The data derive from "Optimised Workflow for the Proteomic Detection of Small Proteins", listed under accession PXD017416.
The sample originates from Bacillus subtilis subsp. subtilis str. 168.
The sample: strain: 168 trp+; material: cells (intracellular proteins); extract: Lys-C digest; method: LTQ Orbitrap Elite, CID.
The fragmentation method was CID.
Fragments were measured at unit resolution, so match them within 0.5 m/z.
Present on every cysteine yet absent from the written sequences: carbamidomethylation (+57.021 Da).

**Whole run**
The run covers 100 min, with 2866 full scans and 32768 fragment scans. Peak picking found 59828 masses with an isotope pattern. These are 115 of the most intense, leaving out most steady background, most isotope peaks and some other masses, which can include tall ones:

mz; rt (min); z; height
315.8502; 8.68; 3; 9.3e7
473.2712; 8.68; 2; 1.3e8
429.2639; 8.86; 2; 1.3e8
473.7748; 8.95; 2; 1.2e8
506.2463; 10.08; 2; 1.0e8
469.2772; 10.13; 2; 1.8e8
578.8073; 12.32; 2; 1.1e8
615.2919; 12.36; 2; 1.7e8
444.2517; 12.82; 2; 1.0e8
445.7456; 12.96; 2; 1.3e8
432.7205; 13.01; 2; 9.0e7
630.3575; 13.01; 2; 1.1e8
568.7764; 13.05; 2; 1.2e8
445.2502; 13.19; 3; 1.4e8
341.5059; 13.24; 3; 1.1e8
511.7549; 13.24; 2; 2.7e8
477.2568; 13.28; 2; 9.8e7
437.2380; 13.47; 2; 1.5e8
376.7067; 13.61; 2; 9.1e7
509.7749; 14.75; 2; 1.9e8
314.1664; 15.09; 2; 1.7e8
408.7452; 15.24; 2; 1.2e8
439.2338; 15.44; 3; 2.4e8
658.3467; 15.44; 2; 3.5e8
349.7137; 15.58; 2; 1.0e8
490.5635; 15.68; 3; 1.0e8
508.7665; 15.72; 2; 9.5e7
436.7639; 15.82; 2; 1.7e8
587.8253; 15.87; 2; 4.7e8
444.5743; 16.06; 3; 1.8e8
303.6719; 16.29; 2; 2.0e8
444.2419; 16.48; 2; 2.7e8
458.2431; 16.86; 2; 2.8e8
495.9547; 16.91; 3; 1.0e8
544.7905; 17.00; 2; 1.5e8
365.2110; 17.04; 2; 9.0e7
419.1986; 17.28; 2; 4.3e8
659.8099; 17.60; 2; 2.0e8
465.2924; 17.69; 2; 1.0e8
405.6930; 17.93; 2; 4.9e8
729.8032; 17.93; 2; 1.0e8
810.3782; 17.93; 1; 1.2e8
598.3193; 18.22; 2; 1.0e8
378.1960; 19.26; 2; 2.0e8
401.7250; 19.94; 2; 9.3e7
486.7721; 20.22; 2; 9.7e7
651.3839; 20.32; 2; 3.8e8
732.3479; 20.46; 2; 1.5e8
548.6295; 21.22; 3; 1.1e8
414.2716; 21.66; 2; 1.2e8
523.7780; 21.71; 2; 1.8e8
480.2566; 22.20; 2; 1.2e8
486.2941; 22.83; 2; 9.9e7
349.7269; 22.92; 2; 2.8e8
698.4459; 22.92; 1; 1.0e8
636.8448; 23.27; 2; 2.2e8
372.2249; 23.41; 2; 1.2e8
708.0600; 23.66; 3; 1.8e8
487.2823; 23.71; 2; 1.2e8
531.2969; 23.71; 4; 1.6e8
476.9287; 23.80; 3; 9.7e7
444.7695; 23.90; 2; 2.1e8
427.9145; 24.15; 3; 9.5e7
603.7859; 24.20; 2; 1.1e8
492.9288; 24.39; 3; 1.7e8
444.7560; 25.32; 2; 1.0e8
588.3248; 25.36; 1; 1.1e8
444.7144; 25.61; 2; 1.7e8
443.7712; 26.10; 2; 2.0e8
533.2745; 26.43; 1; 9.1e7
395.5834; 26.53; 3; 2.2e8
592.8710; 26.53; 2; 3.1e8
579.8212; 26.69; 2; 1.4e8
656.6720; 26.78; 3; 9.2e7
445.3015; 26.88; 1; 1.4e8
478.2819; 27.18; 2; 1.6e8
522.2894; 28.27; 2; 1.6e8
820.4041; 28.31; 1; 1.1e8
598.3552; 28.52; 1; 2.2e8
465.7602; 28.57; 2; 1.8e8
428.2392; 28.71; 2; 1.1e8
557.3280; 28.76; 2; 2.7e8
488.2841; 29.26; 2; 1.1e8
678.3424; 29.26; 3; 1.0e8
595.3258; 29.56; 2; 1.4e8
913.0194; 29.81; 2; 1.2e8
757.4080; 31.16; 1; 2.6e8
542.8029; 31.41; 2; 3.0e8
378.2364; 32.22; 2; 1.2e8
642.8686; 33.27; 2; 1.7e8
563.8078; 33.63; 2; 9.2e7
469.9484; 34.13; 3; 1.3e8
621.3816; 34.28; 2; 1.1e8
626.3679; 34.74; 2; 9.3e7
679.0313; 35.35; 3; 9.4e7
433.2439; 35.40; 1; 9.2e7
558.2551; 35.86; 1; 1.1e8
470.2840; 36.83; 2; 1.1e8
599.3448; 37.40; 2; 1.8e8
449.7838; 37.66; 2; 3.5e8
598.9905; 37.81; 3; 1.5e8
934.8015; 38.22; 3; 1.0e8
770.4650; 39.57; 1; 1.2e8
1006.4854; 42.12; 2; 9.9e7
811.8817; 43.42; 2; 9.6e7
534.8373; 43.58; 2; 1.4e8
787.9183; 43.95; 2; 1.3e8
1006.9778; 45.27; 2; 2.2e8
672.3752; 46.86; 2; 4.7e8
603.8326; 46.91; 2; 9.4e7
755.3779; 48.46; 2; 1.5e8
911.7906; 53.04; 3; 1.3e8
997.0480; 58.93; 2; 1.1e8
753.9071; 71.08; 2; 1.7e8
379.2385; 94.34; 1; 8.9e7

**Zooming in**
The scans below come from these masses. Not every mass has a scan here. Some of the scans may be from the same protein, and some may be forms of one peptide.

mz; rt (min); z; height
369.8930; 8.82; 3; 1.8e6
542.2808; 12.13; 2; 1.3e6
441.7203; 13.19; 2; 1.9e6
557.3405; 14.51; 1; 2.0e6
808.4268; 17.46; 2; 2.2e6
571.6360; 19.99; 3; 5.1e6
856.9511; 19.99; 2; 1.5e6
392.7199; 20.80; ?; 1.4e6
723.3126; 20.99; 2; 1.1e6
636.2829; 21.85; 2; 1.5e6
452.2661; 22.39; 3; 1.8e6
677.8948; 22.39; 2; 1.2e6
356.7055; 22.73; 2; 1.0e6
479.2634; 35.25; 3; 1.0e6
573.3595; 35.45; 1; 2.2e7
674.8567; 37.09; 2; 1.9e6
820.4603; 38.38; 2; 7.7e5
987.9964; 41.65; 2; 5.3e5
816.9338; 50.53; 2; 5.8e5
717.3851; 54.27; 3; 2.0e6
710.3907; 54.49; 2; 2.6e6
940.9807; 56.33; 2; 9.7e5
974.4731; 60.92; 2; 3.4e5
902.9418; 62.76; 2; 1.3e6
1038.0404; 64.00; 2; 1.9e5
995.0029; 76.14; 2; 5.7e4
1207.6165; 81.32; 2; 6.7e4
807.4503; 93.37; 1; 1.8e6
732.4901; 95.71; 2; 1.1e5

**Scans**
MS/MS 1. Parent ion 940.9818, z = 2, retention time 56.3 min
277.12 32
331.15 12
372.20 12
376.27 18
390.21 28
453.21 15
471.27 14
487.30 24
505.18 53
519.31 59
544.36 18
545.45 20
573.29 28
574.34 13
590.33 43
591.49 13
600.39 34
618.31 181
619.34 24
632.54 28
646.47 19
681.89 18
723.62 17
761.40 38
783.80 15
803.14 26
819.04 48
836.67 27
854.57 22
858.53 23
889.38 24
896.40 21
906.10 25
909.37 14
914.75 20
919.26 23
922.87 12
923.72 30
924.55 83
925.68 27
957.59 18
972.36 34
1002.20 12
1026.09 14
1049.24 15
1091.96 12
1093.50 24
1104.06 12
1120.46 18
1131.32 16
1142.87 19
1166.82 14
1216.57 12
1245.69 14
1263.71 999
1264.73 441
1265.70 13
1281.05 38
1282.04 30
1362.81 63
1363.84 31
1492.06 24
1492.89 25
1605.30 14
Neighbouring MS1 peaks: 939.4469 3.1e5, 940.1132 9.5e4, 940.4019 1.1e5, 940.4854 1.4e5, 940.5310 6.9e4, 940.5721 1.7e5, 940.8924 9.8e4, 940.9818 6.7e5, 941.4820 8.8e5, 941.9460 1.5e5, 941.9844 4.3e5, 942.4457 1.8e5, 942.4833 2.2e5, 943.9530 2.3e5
Marked peaks: 1263.71 is y(11), 1264.73 is y(11)+i, 618.31 is b(5), 924.55 is y(8), 1362.81 is y(12), 519.31 is b(4), 590.33 is a(5), 761.40 is y(7), 600.39 is b(5)-18, 277.12 is b(2), 1363.84 is y(12)+i, 390.21 is b(3), 632.54 is y(11)^2, 925.68 is y(8)+i, 803.14 is y(14)^2, 1492.89 is b(13), 619.34 is b(5)+i, 858.53 is y(15)-18^2, 646.47 is y(6), 957.59 is b(8)
Candidates, best first:
1) FEIEVPEIYDGTVELK, 0.99
From: Transcription termination/antitermination protein NusA (nusA, P32727)

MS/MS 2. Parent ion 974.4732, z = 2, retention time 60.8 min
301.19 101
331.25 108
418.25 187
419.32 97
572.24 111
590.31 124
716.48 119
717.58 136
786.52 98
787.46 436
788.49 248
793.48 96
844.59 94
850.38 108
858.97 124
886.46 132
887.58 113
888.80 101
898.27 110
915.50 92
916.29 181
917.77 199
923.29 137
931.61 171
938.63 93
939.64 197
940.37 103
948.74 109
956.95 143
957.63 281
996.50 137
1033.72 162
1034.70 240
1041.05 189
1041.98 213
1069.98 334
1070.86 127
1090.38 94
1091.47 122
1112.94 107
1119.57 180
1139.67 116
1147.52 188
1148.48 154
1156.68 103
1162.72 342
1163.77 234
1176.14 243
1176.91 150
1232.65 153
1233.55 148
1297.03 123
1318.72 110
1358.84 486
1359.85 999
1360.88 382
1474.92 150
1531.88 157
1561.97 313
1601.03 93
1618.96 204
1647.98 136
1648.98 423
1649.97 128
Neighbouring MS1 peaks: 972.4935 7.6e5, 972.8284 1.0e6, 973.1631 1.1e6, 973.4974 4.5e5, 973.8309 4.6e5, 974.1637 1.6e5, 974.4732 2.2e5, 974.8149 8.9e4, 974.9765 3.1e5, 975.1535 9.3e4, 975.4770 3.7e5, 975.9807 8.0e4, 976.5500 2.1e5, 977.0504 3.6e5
Marked peaks: 1358.84 is y(13), 787.46 is y(8), 1162.72 is y(11), 788.49 is y(8)+i, 1163.77 is y(11)+i, 917.77 is y(17)^2, 418.25 is y(4), 1033.72 is y(10), 1232.65 is b(11), 1233.55 is b(11)+i, 1647.98 is y(16), 886.46 is y(9), 590.31 is b(5), 716.48 is y(7), 572.24 is b(5)-18, 898.27 is b(8)-17, 331.25 is y(3), 301.19 is b(2), 786.52 is b(7), 915.50 is b(8)
Candidates, best first:
1) NWSSDPVEFVANALSPSK, 0.99
From: Transcription termination/antitermination protein NusA (nusA, P32727)

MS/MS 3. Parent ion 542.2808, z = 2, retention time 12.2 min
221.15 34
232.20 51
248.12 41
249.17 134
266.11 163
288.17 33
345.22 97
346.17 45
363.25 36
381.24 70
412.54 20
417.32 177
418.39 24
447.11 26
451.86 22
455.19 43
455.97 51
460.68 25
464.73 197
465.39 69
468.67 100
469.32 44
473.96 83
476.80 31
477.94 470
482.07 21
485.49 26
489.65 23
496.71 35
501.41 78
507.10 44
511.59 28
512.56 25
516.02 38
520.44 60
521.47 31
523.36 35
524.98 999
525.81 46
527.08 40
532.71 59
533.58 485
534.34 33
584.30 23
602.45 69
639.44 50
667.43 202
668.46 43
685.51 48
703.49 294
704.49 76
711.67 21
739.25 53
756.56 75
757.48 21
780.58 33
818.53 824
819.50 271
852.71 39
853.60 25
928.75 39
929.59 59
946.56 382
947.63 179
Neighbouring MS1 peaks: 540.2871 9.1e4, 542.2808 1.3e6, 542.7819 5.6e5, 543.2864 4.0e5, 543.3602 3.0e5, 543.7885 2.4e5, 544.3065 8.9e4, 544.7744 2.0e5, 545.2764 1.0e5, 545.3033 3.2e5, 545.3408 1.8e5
Marked peaks: 818.53 is y(8), 533.58 is precursor-18^2, 946.56 is y(9), 703.49 is y(7), 819.50 is y(8)+i, 464.73 is y(9)-18^2, 947.63 is y(9)+i, 266.11 is b(2), 249.17 is b(2)-17, 345.22 is y(3), 473.96 is y(9)^2, 501.41 is y(5), 704.49 is y(7)+i, 381.24 is b(3), 602.45 is y(6), 929.59 is y(9)-17, 232.20 is y(2), 685.51 is y(7)-18, 248.12 is b(2)-18, 363.25 is b(3)-18
Candidates, best first:
1) HQDTTGVIGR, 0.99
From: D-3-phosphoglycerate dehydrogenase (serA, P35136)

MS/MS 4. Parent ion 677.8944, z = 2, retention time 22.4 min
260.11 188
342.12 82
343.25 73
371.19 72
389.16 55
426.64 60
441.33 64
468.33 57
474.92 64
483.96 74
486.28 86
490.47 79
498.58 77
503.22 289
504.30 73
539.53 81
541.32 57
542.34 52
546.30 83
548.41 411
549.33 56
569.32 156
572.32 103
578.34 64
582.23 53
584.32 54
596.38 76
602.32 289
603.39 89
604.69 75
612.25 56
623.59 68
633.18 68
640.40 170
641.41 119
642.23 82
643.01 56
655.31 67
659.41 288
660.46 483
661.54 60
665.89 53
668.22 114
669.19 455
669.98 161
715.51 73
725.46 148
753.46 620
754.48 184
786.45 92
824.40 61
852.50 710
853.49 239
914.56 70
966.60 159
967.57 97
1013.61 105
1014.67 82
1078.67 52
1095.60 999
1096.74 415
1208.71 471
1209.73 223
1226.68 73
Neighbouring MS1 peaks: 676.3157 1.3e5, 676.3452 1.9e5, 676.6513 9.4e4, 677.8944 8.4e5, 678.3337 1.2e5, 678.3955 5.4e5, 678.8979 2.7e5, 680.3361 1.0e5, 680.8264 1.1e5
Marked peaks: 1095.60 is b(10), 852.50 is b(8), 753.46 is b(7), 1208.71 is b(11), 669.19 is precursor-18^2, 1096.74 is b(10)+i, 548.41 is b(10)^2, 602.32 is y(5), 503.22 is y(4), 853.49 is b(8)+i, 1209.73 is b(11)+i, 260.11 is y(2), 754.48 is b(7)+i, 640.40 is b(6), 966.60 is b(9), 569.32 is b(5), 725.46 is a(7), 1013.61 is y(9), 967.57 is b(9)+i, 786.45 is y(7), 603.39 is y(5)+i, 486.28 is y(4)-17, 342.12 is b(3), 1014.67 is y(9)+i, 504.30 is y(4)+i, 715.51 is y(6), 371.19 is y(3)-18, 914.56 is y(8), 441.33 is b(4), 541.32 is a(5), 389.16 is y(3), 584.32 is y(5)-18, 1078.67 is b(10)-17
Candidates, best first:
1) GQRVQAIVNELK, 0.99
From: Transcription termination/antitermination protein NusA (nusA, P32727)

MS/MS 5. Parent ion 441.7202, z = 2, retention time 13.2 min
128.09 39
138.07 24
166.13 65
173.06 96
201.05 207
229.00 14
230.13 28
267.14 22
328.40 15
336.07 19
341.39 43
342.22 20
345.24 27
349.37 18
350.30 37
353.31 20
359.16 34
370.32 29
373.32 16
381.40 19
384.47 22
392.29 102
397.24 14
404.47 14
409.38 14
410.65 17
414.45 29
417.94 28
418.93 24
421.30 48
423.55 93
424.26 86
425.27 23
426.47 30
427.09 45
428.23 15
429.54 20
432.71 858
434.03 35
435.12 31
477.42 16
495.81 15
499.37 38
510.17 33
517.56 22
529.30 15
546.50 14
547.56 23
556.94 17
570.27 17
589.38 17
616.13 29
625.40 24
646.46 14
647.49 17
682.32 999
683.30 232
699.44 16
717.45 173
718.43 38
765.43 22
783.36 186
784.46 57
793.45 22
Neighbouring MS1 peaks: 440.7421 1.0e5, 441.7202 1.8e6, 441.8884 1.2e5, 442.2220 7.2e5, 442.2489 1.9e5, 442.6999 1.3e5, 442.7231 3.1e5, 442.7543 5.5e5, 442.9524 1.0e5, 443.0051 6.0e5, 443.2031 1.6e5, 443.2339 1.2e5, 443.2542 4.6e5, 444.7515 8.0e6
Marked peaks: 682.32 is y(6), 432.71 is precursor-18^2, 683.30 is y(6)+i, 201.05 is b(2), 783.36 is y(7), 717.45 is b(7), 392.29 is y(7)^2, 173.06 is a(2), 166.13 is y(1), 784.46 is y(7)+i, 718.43 is b(7)+i, 510.17 is y(4), 230.13 is a(3), 625.40 is y(5), 267.14 is y(2), 765.43 is y(7)-18
Candidates, best first:
1) VTGDRSTF, 0.99
From: D-3-phosphoglycerate dehydrogenase (serA, P35136)

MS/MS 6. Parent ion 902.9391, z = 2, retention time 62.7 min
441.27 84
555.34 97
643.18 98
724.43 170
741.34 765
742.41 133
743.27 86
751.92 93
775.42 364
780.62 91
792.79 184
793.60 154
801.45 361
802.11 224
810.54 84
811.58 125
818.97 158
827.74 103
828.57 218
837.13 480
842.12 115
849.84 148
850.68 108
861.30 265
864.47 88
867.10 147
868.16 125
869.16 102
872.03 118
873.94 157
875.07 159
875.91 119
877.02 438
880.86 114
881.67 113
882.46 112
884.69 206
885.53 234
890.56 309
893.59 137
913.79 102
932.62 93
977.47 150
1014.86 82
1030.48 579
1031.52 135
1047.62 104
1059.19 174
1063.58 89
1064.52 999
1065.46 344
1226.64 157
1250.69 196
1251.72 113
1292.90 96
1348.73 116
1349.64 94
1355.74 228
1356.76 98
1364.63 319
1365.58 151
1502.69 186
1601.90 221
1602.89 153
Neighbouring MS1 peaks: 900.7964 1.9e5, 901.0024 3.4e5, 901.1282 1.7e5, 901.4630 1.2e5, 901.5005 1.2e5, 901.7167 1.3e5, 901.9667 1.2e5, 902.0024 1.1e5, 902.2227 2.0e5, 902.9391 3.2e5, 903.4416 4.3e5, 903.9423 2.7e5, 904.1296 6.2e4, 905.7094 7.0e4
Marked peaks: 1064.52 is y(10), 741.34 is b(6), 1030.48 is b(9), 775.42 is y(7), 1065.46 is y(10)+i, 1364.63 is y(12), 890.56 is y(8), 1355.74 is b(12), 1601.90 is b(14), 828.57 is b(7), 1250.69 is y(11), 1502.69 is b(13), 724.43 is b(6)-17, 1226.64 is b(11), 1602.89 is b(14)+i, 1365.58 is y(12)+i, 977.47 is y(9), 1031.52 is b(9)+i, 742.41 is b(6)+i, 811.58 is b(7)-17, 1251.72 is y(11)+i, 1356.76 is b(12)+i, 555.34 is b(5), 810.54 is b(7)-18, 441.27 is b(4)
Candidates, best first:
1) IDIVNWSSDPVEFVAN, 0.99
From: Transcription termination/antitermination protein NusA (nusA, P32727)

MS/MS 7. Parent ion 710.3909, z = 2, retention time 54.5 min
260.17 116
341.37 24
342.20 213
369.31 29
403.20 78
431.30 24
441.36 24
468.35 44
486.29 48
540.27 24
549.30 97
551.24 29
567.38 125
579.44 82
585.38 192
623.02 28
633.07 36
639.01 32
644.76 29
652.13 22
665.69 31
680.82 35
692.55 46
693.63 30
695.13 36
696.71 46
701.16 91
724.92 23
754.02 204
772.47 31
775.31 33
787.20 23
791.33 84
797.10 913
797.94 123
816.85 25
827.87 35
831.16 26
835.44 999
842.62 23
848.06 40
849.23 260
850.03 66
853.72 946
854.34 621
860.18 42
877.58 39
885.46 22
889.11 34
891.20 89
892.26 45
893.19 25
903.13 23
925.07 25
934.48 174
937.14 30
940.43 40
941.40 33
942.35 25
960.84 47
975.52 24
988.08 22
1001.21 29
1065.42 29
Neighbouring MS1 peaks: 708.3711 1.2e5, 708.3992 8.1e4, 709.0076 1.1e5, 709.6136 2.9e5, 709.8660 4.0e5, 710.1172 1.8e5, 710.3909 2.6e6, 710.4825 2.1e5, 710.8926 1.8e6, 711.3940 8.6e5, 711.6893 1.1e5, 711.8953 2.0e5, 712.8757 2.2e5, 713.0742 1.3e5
Marked peaks: 835.44 is y(7), 585.38 is b(6), 934.48 is y(8), 567.38 is b(6)-18, 701.16 is precursor-18^2, 486.29 is b(5), 468.35 is b(5)-18
Candidates, best first:
1) ATTVIVPDYQLSL, 0.35
From: Transcription termination/antitermination protein NusA (nusA, P32727), if the peptide is right

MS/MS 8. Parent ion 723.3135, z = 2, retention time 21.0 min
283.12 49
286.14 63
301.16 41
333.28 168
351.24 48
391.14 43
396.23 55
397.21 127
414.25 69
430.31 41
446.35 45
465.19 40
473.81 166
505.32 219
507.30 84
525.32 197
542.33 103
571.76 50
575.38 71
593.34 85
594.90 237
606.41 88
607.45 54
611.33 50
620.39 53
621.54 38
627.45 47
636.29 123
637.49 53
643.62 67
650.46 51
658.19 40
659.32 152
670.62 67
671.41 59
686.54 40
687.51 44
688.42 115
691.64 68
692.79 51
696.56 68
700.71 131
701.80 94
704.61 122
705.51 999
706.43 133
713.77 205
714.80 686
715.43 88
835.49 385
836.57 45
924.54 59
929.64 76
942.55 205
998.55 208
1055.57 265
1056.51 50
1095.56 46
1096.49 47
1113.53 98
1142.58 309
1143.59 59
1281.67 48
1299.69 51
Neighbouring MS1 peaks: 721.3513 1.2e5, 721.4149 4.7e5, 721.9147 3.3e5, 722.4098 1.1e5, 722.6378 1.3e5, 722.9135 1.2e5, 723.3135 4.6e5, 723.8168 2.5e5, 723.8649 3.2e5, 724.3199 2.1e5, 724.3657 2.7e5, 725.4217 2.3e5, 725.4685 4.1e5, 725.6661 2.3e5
Marked peaks: 714.80 is precursor-18^2, 835.49 is y(7), 1142.58 is y(10), 1055.57 is y(9), 998.55 is y(8), 333.28 is y(3), 636.29 is y(11)^2, 1113.53 is b(10), 606.41 is y(5), 593.34 is b(6)-18, 286.14 is b(3)-18, 1143.59 is y(10)+i, 1299.69 is b(12), 611.33 is b(6), 1056.51 is y(9)+i, 1281.67 is b(12)-18, 1096.49 is b(10)-17, 1095.56 is b(10)-18, 446.35 is y(4), 836.57 is y(7)+i, 391.14 is b(4), 430.31 is b(5)-18
Candidates, best first:
1) SSESGYDNCISVK, 0.99
From: D-3-phosphoglycerate dehydrogenase (serA, P35136)

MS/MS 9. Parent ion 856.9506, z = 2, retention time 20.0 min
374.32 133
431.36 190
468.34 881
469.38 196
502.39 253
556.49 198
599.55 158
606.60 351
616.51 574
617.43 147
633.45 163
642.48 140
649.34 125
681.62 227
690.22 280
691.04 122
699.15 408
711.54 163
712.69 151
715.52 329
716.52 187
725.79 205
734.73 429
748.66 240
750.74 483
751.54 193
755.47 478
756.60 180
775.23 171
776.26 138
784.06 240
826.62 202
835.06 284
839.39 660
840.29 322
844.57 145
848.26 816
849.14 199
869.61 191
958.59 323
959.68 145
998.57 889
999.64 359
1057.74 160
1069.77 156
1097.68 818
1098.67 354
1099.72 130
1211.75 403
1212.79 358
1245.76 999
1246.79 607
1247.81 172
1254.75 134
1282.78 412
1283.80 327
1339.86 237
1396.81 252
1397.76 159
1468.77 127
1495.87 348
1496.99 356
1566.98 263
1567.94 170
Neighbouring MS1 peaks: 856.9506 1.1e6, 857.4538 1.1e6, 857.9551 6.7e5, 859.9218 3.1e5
Marked peaks: 1245.76 is y(13), 998.57 is b(9), 468.34 is b(4), 1097.68 is b(10), 848.26 is precursor-18^2, 1246.79 is y(13)+i, 616.51 is y(7), 755.47 is b(7), 1282.78 is b(12), 699.15 is b(14)^2, 1211.75 is b(11), 999.64 is b(9)+i, 1212.79 is b(11)+i, 1496.99 is b(15)+i, 1098.67 is b(10)+i, 606.60 is b(11)^2, 1495.87 is b(15), 715.52 is y(8), 1283.80 is b(12)+i, 958.59 is y(10), 1566.98 is b(16), 502.39 is y(6), 1396.81 is b(14), 784.06 is b(16)^2, 748.66 is b(15)^2, 1339.86 is b(13), 826.62 is y(9)-18, 469.38 is b(4)+i, 869.61 is b(8), 431.36 is y(5), 716.52 is y(8)+i, 756.60 is b(7)+i, 1567.94 is b(16)+i, 1057.74 is y(11), 1397.76 is b(14)+i, 617.43 is y(7)+i, 959.68 is y(10)+i, 844.57 is y(9), 1254.75 is a(12), 374.32 is y(4)
Candidates, best first:
1) PRVDSTVNEVNAGGVAK, 0.99
From: D-3-phosphoglycerate dehydrogenase (serA, P35136)

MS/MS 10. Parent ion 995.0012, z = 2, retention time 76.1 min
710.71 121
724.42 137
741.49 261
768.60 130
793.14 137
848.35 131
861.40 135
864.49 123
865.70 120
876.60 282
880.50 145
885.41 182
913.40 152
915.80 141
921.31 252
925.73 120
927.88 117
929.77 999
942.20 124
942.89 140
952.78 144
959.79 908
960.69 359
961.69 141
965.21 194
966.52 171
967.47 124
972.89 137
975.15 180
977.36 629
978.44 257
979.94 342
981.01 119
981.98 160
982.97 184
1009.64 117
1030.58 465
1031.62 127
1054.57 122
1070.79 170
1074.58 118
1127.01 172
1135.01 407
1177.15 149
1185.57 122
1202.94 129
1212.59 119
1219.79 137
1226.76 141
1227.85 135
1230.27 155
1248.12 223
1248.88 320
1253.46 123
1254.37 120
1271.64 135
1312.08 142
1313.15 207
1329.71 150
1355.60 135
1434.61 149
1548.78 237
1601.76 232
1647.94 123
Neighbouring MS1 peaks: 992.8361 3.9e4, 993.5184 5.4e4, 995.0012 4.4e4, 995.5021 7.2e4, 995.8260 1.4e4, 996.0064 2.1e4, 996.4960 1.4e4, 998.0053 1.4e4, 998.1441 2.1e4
Compared with scan 6, the neutral mass is about 184.12 Da heavier. Shared peaks include scan 6's b(6), b(9), b(11), b(12) and b(14). Moved by the same mass: that scan's y(7) to 959.79 (y(9) here), y(8) to 1074.58 (y(10) here), y(10) to 1248.88 (y(12) here), y(11) to 1434.61 (y(13) here), y(12) to 1548.78 (y(14) here).
Marked peaks: 959.79 is y(9), 1030.58 is b(9), 960.69 is y(9)+i, 1248.88 is y(12), 741.49 is b(6), 1548.78 is y(14), 1601.76 is b(14), 1434.61 is y(13), 1226.76 is b(11), 724.42 is b(6)-17, 1355.60 is b(12), 1227.85 is b(11)+i, 1031.62 is b(9)+i, 1647.94 is y(15), 1074.58 is y(10)
Candidates, best first:
1) IDIVNWSSDPVEFVANAL, 0.99
From: Transcription termination/antitermination protein NusA (nusA, P32727)

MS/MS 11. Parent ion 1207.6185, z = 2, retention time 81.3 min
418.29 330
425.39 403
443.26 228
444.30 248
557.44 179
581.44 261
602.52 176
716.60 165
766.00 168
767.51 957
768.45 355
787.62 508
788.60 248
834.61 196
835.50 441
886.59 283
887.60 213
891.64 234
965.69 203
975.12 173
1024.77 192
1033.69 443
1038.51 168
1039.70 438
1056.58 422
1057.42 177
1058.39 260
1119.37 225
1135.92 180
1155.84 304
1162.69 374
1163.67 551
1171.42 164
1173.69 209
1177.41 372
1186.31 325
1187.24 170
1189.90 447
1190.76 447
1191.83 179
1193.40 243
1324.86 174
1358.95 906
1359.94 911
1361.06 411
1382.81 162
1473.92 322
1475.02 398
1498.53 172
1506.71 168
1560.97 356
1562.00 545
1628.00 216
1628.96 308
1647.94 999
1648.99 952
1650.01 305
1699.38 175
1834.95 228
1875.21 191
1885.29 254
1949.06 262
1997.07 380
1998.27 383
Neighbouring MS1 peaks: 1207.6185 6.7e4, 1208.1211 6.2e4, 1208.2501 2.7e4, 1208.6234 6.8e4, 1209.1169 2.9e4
Compared with scan 2, this peptide measures about 466.29 Da heavier. The peaks in common include that scan's y(4), y(7), y(8), y(9), y(10), y(11), y(13) and y(16). Moved by the same mass: scan 2's b(2) to 767.51 (b(6) here), b(5) to 1056.58 (b(9) here).
Marked peaks: 1647.94 is y(16), 767.51 is b(6), 1648.99 is y(16)+i, 1359.94 is y(13)+i, 1358.95 is y(13), 787.62 is y(8), 1033.69 is y(10), 1056.58 is b(9), 1998.27 is b(18)+i, 1997.07 is b(18), 1162.69 is y(11), 1560.97 is y(15), 768.45 is b(6)+i, 418.29 is y(4), 1473.92 is y(14), 886.59 is y(9), 581.44 is b(5), 788.60 is y(8)+i, 1628.00 is b(14), 965.69 is y(18)-18^2, 1057.42 is b(9)+i, 602.52 is y(6), 1038.51 is b(9)-18, 716.60 is y(7)
Candidates, best first:
1) (+26.02)-IDIVNWSSDPVEFVANALSPSK, 0.70
From: Transcription termination/antitermination protein NusA (nusA, P32727), if the peptide is right

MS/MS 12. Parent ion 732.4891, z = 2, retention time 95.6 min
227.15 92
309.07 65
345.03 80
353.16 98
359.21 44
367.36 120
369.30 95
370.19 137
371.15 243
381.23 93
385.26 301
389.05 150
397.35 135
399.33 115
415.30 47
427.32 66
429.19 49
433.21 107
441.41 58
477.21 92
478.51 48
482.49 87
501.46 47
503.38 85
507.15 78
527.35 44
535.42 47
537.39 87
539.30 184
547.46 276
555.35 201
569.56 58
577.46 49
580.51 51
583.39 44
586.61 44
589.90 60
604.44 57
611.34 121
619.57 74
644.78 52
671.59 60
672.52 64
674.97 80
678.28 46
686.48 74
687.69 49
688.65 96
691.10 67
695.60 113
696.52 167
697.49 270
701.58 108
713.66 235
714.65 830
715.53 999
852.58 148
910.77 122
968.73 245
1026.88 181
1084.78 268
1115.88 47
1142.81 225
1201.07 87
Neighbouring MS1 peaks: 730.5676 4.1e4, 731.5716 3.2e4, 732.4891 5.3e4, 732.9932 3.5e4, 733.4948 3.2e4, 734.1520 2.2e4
Marked peaks: -
Candidates, best first: no peptide assigned

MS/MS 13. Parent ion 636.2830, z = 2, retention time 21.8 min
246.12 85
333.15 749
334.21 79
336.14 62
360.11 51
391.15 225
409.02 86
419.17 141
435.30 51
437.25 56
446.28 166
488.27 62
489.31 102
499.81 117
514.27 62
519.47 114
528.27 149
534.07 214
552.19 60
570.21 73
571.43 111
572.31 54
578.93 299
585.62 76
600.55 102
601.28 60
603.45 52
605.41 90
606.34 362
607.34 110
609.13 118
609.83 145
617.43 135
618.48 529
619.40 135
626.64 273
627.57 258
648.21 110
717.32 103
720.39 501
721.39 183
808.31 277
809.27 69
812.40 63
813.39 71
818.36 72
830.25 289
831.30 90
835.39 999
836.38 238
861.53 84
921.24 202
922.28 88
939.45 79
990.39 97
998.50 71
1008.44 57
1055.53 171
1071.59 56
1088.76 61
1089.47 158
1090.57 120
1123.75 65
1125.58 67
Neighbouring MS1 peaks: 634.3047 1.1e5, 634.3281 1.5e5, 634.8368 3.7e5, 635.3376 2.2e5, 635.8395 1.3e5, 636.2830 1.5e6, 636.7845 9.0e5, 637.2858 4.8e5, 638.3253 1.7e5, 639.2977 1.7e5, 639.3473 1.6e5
Against scan 8, this peptide measures about 174.06 Da lighter. The peaks in common include that scan's y(3), y(4), y(5), y(7), y(8) and y(9). Moved by the same mass: scan 8's b(6) to 437.25 (b(4) here), b(10) to 939.45 (b(8) here).
Marked peaks: 835.39 is y(7), 333.15 is y(3), 720.39 is y(6), 606.34 is y(5), 808.31 is b(7)-18, 836.38 is y(7)+i, 721.39 is y(6)+i, 1055.53 is y(9), 446.28 is y(4), 528.27 is y(9)^2, 419.17 is b(4)-18, 499.81 is y(8)^2, 607.34 is y(5)+i, 648.21 is b(6)-18, 246.12 is a(3) or y(2), 939.45 is b(8), 818.36 is y(7)-17, 998.50 is y(8), 552.19 is b(5), 1008.44 is b(9)-18, 437.25 is b(4)
Candidates, best first:
1) ESGYDNCISVK, 0.99
From: D-3-phosphoglycerate dehydrogenase (serA, P35136)

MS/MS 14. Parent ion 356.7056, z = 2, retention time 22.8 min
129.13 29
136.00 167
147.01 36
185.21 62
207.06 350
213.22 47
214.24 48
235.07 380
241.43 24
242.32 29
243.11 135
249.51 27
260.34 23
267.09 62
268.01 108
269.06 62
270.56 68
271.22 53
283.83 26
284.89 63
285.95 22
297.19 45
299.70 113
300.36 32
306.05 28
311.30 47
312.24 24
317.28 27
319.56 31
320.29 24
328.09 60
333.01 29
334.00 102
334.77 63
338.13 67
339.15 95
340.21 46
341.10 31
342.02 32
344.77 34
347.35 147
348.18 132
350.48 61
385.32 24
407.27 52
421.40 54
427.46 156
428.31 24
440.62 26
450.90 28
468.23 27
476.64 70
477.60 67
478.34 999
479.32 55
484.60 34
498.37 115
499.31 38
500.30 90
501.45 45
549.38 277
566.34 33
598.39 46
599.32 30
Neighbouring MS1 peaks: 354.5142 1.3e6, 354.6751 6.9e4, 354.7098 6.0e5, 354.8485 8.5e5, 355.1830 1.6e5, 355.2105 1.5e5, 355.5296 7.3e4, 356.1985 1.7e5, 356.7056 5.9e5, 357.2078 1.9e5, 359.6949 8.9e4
Marked peaks: -
Candidates, best first: unknown

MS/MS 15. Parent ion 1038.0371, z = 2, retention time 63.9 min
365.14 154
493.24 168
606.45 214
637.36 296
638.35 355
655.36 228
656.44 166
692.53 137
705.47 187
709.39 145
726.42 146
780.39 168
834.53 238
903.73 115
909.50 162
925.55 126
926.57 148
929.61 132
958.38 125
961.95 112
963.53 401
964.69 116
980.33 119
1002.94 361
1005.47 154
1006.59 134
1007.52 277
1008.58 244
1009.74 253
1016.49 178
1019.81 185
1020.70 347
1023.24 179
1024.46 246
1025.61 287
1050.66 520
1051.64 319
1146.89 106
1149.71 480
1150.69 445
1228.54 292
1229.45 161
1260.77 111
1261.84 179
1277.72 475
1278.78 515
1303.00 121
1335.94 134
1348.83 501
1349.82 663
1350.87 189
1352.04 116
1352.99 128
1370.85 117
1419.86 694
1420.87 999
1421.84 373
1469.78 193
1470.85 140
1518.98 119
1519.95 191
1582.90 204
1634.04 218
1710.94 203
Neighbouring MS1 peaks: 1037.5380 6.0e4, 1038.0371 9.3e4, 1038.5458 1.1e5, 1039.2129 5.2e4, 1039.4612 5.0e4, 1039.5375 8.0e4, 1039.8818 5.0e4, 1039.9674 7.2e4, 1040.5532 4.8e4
Marked peaks: 1420.87 is y(13), 1349.82 is y(12), 1050.66 is y(9), 1278.78 is y(11), 1149.71 is y(10), 963.53 is y(8), 1421.84 is y(13)+i, 638.35 is b(6)-17, 1051.64 is y(9)+i, 637.36 is b(6)-18, 1025.61 is b(10), 1007.52 is b(10)-18, 834.53 is y(7), 655.36 is b(6), 1634.04 is y(15), 606.45 is y(5), 1582.90 is b(15), 1710.94 is b(16), 1469.78 is b(14), 1519.95 is y(14), 1350.87 is y(12)+i, 705.47 is y(6), 493.24 is y(4), 780.39 is b(8)-17, 909.50 is b(9)-17, 926.57 is b(9), 726.42 is b(7), 709.39 is b(7)-17, 1470.85 is b(14)+i, 1370.85 is b(13), 964.69 is y(8)+i, 1260.77 is y(11)-18
Candidates, best first:
1) EAQLNVAAQ(+0.98)VSEEVLQFAK, 0.80
2) EAQLN(+0.98)VAAQVSEEVLQFAK, 0.05
Same sequence; the site is what is uncertain.
From: D-3-phosphoglycerate dehydrogenase (serA, P35136)

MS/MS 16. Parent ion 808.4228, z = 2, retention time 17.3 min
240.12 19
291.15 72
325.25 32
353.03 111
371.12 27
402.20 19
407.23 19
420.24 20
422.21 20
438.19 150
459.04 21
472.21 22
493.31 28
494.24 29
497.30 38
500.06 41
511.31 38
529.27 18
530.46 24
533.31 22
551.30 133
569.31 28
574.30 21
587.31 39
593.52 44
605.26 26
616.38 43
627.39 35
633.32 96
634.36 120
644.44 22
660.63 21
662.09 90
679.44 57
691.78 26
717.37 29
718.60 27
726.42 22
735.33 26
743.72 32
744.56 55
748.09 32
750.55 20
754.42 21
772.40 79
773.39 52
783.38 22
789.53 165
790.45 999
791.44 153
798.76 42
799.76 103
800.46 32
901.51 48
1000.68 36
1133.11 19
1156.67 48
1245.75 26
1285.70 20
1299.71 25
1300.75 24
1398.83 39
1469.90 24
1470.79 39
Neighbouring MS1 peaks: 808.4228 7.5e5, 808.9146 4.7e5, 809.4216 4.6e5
Against scan 9, this peptide measures about 97.06 Da lighter. Recurring here: scan 9's y(7) and y(13). Shifted by that mass: scan 9's b(4) to 371.12 (b(3) here), b(8) to 772.40 (b(7) here), b(9) to 901.51 (b(8) here), b(10) to 1000.68 (b(9) here), b(14) to 1299.71 (b(13) here).
Marked peaks: 353.03 is b(3)-18, 799.76 is precursor-18^2, 772.40 is b(7), 744.56 is a(7), 901.51 is b(8), 616.38 is y(7), 1398.83 is b(14), 1000.68 is b(9), 371.12 is b(3), 1245.75 is y(13), 1299.71 is b(13), 1300.75 is b(13)+i, 1469.90 is b(15), 754.42 is b(7)-18
Candidates, best first:
1) RVDSTVNEVNAGGVAK, 0.85
From: D-3-phosphoglycerate dehydrogenase (serA, P35136)

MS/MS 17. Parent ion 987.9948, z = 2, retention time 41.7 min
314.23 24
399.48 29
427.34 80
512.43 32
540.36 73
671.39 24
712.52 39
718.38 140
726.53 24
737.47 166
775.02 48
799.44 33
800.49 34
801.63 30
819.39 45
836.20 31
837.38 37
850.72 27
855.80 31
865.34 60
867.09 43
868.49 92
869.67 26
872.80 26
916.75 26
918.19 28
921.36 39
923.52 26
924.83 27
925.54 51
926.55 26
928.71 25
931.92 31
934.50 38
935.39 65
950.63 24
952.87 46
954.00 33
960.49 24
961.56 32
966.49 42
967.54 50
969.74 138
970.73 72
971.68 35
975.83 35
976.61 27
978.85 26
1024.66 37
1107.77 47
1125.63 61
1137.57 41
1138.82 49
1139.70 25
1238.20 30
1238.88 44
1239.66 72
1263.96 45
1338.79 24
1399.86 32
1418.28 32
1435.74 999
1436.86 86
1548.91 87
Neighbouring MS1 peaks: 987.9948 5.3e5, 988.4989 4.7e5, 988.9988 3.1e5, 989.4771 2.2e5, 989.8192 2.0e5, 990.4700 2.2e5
Marked peaks: 1435.74 is y(12), 737.47 is y(6), 718.38 is y(12)^2, 868.49 is y(7), 1548.91 is y(13), 1436.86 is y(12)+i, 427.34 is b(4), 540.36 is b(5), 1239.66 is y(10), 1125.63 is y(9), 775.02 is y(13)^2, 1107.77 is b(10), 1238.88 is b(11), 867.09 is y(15)^2, 961.56 is b(9)-18, 512.43 is a(5), 850.72 is b(8), 869.67 is y(7)+i, 314.23 is b(3), 1338.79 is y(11)
Candidates, best first:
1) IEALLPVNEQMPNESYK, 0.99
From: Transcription termination/antitermination protein NusA (nusA, P32727)

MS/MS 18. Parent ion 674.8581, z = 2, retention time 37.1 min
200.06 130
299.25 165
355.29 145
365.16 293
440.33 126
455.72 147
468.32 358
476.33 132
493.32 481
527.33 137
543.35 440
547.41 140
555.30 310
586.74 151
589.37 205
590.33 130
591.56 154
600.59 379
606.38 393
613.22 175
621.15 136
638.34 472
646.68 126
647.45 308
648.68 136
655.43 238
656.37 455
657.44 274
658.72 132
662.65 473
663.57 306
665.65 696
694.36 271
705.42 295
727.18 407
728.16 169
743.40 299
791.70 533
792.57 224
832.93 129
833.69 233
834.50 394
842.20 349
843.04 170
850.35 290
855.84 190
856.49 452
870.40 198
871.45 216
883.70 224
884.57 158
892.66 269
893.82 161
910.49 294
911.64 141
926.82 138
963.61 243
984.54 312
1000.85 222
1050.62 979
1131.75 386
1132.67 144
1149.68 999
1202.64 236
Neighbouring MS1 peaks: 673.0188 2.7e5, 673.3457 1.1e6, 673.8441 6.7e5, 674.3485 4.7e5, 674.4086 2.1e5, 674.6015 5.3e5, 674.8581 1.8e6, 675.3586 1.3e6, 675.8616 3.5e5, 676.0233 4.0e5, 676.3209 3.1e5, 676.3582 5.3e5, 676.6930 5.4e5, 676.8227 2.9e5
Marked peaks: 1149.68 is y(10), 1050.62 is y(9), 665.65 is precursor-18^2, 493.32 is y(4), 856.49 is b(8), 834.50 is y(7), 606.38 is y(5), 1131.75 is b(10), 984.54 is b(9), 743.40 is b(7), 705.42 is y(6), 365.16 is y(3), 963.61 is y(8), 1202.64 is b(11), 589.37 is y(5)-17, 299.25 is b(3), 476.33 is y(4)-17, 200.06 is b(2)
Candidates, best first:
1) AQVSEEVLQFAK, 0.99
From: D-3-phosphoglycerate dehydrogenase (serA, P35136)

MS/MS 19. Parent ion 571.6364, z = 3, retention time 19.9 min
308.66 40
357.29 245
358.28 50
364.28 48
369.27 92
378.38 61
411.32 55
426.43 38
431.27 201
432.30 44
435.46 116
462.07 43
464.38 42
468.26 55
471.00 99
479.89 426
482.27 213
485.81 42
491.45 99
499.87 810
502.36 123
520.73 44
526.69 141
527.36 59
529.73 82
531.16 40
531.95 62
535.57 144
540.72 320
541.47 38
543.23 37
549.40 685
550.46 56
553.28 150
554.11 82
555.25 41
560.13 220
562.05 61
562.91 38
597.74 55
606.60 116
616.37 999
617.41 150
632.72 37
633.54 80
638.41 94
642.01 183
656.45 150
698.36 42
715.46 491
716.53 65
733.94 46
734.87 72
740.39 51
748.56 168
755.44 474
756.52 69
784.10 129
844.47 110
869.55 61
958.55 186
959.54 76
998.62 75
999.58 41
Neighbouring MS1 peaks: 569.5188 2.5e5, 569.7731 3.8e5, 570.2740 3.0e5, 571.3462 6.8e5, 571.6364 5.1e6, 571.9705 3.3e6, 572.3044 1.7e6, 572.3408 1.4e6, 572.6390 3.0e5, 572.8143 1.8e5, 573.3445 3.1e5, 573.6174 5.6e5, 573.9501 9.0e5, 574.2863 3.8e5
Same neutral mass as scan 9, at another charge and at about the same time. The peaks in common include that scan's b(15)^2, b(16)^2, y(5), y(6), y(7), y(8), y(9) and y(10).
Marked peaks: 616.37 is y(7), 499.87 is b(9)^2, 549.40 is b(10)^2, 715.46 is y(8), 755.44 is b(7), 479.89 is y(10)^2, 357.29 is y(4)-17, 431.27 is y(5), 958.55 is y(10), 642.01 is b(12)^2, 748.56 is b(15)^2, 617.41 is y(7)+i, 656.45 is b(6), 784.10 is b(16)^2, 502.36 is y(6), 435.46 is b(8)^2, 606.60 is b(11)^2, 844.47 is y(9), 471.00 is y(10)-18^2, 638.41 is b(6)-18, 529.73 is y(11)^2, 959.54 is y(10)+i, 998.62 is b(9), 756.52 is b(7)+i, 716.53 is y(8)+i, 869.55 is b(8), 527.36 is a(5), 468.26 is b(4), 432.30 is y(5)+i, 999.58 is b(9)+i
Candidates, best first:
1) PRVDSTVNEVNAGGVAK, 0.99
From: D-3-phosphoglycerate dehydrogenase (serA, P35136)

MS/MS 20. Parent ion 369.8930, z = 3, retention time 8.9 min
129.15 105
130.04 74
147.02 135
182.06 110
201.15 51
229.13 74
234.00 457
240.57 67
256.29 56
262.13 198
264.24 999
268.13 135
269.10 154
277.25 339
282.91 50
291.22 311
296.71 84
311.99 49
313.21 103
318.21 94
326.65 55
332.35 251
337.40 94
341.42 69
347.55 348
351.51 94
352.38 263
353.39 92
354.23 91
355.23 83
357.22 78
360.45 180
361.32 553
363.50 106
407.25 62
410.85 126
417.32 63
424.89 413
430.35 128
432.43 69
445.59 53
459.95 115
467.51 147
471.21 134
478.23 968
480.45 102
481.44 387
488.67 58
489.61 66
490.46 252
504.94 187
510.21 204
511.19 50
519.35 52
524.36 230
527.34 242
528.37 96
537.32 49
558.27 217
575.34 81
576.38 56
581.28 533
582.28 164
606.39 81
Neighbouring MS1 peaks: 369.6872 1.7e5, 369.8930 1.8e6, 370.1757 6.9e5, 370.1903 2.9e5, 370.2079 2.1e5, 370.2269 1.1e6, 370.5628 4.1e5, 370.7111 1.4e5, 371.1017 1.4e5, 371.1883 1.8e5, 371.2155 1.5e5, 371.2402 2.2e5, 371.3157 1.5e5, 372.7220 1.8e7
Marked peaks: 264.24 is y(5)^2, 581.28 is b(5), 424.89 is b(8)^2, 481.44 is b(9)^2, 291.22 is b(5)^2, 527.34 is y(5), 504.94 is y(9)^2, 582.28 is b(5)+i, 147.02 is y(1), 430.35 is y(4), 528.37 is y(5)+i
Candidates, best first:
1) VSRTHPGLLK, 0.99
From: Transcription termination/antitermination protein NusA (nusA, P32727)

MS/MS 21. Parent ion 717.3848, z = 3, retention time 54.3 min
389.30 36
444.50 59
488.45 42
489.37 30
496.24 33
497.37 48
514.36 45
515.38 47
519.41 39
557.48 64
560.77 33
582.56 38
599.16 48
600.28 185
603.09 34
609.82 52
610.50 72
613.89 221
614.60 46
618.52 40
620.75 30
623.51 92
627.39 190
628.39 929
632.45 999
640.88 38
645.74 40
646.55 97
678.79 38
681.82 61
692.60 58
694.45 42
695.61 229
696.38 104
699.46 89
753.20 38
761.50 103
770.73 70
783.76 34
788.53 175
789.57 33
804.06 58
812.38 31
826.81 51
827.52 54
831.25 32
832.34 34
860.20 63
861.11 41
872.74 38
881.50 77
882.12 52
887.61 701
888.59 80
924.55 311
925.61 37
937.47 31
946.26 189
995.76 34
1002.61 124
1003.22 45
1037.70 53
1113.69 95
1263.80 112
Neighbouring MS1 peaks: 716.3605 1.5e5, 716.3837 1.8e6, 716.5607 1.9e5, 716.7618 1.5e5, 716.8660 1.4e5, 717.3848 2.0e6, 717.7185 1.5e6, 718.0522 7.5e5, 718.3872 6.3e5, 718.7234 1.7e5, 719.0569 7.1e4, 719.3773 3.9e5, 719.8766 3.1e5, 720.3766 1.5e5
Compared with scan 1, this peptide measures about 269.18 Da heavier. Recurring here: scan 1's y(6), y(7), y(8), y(11) and y(11)^2. Shifted by that mass: that scan's b(4) to 788.53 (b(6) here), b(5) to 887.61 (b(7) here).
Marked peaks: 632.45 is y(11)^2, 628.39 is y(6)-18, 887.61 is b(7), 924.55 is y(8), 695.61 is b(11)^2, 613.89 is b(10)^2, 946.26 is b(16)^2, 788.53 is b(6), 1002.61 is b(17)^2, 1263.80 is y(11), 761.50 is y(7), 646.55 is y(6), 1113.69 is b(9), 623.51 is y(11)-18^2, 888.59 is b(7)+i, 881.50 is b(15)^2, 557.48 is b(9)^2, 1037.70 is y(9), 488.45 is y(4), 519.41 is y(9)^2, 925.61 is y(8)+i, 389.30 is y(3), 789.57 is b(6)+i
Candidates, best first:
1) RLFEIEVPEIYDGTVELK, 0.99
From: Transcription termination/antitermination protein NusA (nusA, P32727)

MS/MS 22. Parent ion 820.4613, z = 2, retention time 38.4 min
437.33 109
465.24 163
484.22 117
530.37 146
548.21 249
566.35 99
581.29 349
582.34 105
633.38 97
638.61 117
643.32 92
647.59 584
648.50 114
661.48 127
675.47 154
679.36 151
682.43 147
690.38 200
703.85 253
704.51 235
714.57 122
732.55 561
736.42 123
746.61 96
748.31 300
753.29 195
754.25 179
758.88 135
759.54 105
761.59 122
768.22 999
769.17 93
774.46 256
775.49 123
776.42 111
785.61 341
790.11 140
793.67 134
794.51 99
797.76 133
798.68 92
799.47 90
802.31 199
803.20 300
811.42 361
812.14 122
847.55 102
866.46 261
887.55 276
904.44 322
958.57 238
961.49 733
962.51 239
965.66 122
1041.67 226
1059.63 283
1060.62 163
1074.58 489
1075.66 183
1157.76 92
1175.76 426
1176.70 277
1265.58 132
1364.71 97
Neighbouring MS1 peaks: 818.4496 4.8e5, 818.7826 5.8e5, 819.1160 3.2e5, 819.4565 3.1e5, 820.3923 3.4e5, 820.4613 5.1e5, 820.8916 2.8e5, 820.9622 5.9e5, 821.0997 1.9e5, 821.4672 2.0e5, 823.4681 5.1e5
Marked peaks: 768.22 is b(15)^2, 647.59 is b(12)^2, 732.55 is b(14)^2, 1175.76 is y(12), 811.42 is precursor-18^2, 581.29 is y(6), 1059.63 is b(10), 1176.70 is y(12)+i, 887.55 is b(8), 866.46 is y(9), 774.46 is b(7), 958.57 is b(9), 1041.67 is b(10)-18, 753.29 is y(8), 465.24 is b(4), 675.47 is b(6), 682.43 is y(7), 775.49 is b(7)+i, 714.57 is y(14)^2, 965.66 is y(10), 484.22 is y(5), 437.33 is a(4), 582.34 is y(6)+i
Candidates, best first:
1) LVDHPLVIATPHLGAS, 0.99
From: D-3-phosphoglycerate dehydrogenase (serA, P35136)

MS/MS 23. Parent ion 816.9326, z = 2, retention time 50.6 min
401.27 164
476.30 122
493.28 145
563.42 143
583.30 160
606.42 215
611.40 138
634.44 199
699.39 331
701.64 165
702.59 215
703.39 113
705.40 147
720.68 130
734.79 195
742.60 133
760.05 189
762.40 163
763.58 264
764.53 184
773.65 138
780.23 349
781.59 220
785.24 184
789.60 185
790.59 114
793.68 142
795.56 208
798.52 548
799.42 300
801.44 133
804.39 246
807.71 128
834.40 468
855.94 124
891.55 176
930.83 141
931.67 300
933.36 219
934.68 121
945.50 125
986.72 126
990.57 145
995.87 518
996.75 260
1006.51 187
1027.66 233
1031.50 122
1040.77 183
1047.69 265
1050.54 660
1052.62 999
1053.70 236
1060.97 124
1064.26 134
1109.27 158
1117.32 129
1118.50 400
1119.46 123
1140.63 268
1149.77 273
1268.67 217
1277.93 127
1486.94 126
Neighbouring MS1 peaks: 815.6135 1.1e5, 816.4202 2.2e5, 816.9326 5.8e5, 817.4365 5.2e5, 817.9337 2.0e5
Compared with scan 18, the neutral mass is about 284.15 Da heavier. Recurring here: that scan's y(4), y(5), y(6), y(7), y(9) and y(10). Shifted by that mass: scan 18's b(3) to 583.30 (b(6) here), b(7) to 1027.66 (b(10) here), b(8) to 1140.63 (b(11) here), b(9) to 1268.67 (b(12) here).
Marked peaks: 1050.54 is y(9), 834.40 is y(7), 1149.77 is y(10), 1140.63 is b(11), 1027.66 is b(10), 1268.67 is b(12), 606.42 is y(5), 760.05 is y(14)^2, 583.30 is b(6), 705.40 is y(6), 493.28 is y(4), 945.50 is y(8)-18, 476.30 is y(4)-17
Candidates, best first:
1) NVAAQVSEEVLQFAK, 0.99
From: D-3-phosphoglycerate dehydrogenase (serA, P35136)

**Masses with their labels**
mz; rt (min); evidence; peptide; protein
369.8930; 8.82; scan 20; VSRTHPGLLK; nusA
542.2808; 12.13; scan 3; HQDTTGVIGR; serA
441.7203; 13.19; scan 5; VTGDRSTF; serA
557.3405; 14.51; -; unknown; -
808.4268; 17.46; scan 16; RVDSTVNEVNAGGVAK; serA
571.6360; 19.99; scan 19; PRVDSTVNEVNAGGVAK; serA
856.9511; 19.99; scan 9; PRVDSTVNEVNAGGVAK; serA
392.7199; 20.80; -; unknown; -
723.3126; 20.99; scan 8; SSESGYDNCISVK; serA
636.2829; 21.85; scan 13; ESGYDNCISVK; serA
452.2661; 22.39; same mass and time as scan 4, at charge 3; GQRVQAIVNELK; nusA
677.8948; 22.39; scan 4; GQRVQAIVNELK; nusA
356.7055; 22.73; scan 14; unknown; -
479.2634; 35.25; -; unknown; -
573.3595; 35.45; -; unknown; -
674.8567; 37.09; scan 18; AQVSEEVLQFAK; serA
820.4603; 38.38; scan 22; LVDHPLVIATPHLGAS; serA
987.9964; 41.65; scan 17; IEALLPVNEQMPNESYK; nusA
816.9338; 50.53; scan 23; NVAAQVSEEVLQFAK; serA
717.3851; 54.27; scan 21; RLFEIEVPEIYDGTVELK; nusA
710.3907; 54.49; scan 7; ATTVIVPDYQLSL (only a guess); nusA, if the peptide is right
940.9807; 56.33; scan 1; FEIEVPEIYDGTVELK; nusA
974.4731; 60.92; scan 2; NWSSDPVEFVANALSPSK; nusA
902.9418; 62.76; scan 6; IDIVNWSSDPVEFVAN; nusA
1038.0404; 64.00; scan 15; EAQLNVAAQ(+0.98)VSEEVLQFAK (site uncertain); serA
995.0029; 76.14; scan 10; IDIVNWSSDPVEFVANAL; nusA
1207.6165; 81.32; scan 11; (+26.02)-IDIVNWSSDPVEFVANALSPSK (uncertain); nusA, if the peptide is right
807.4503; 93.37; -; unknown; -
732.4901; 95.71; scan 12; unknown; -

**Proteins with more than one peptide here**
- Scans 1, 2, 4, 6, 10, 17, 20 and 21: 8 peptides of Transcription termination/antitermination protein NusA (nusA, P32727). These scans cover residues 157-173, 196-223, 255-266 and 270-291 of its 371 residues. Scans 7 and 11 may belong here too.
- Scans 3, 5, 8, 9, 13, 15, 16, 18, 19, 22 and 23: 10 peptides of D-3-phosphoglycerate dehydrogenase (serA, P35136). These scans cover residues 265-280, 283-301, 374-390, 402-422 and 457-466 of its 525 residues.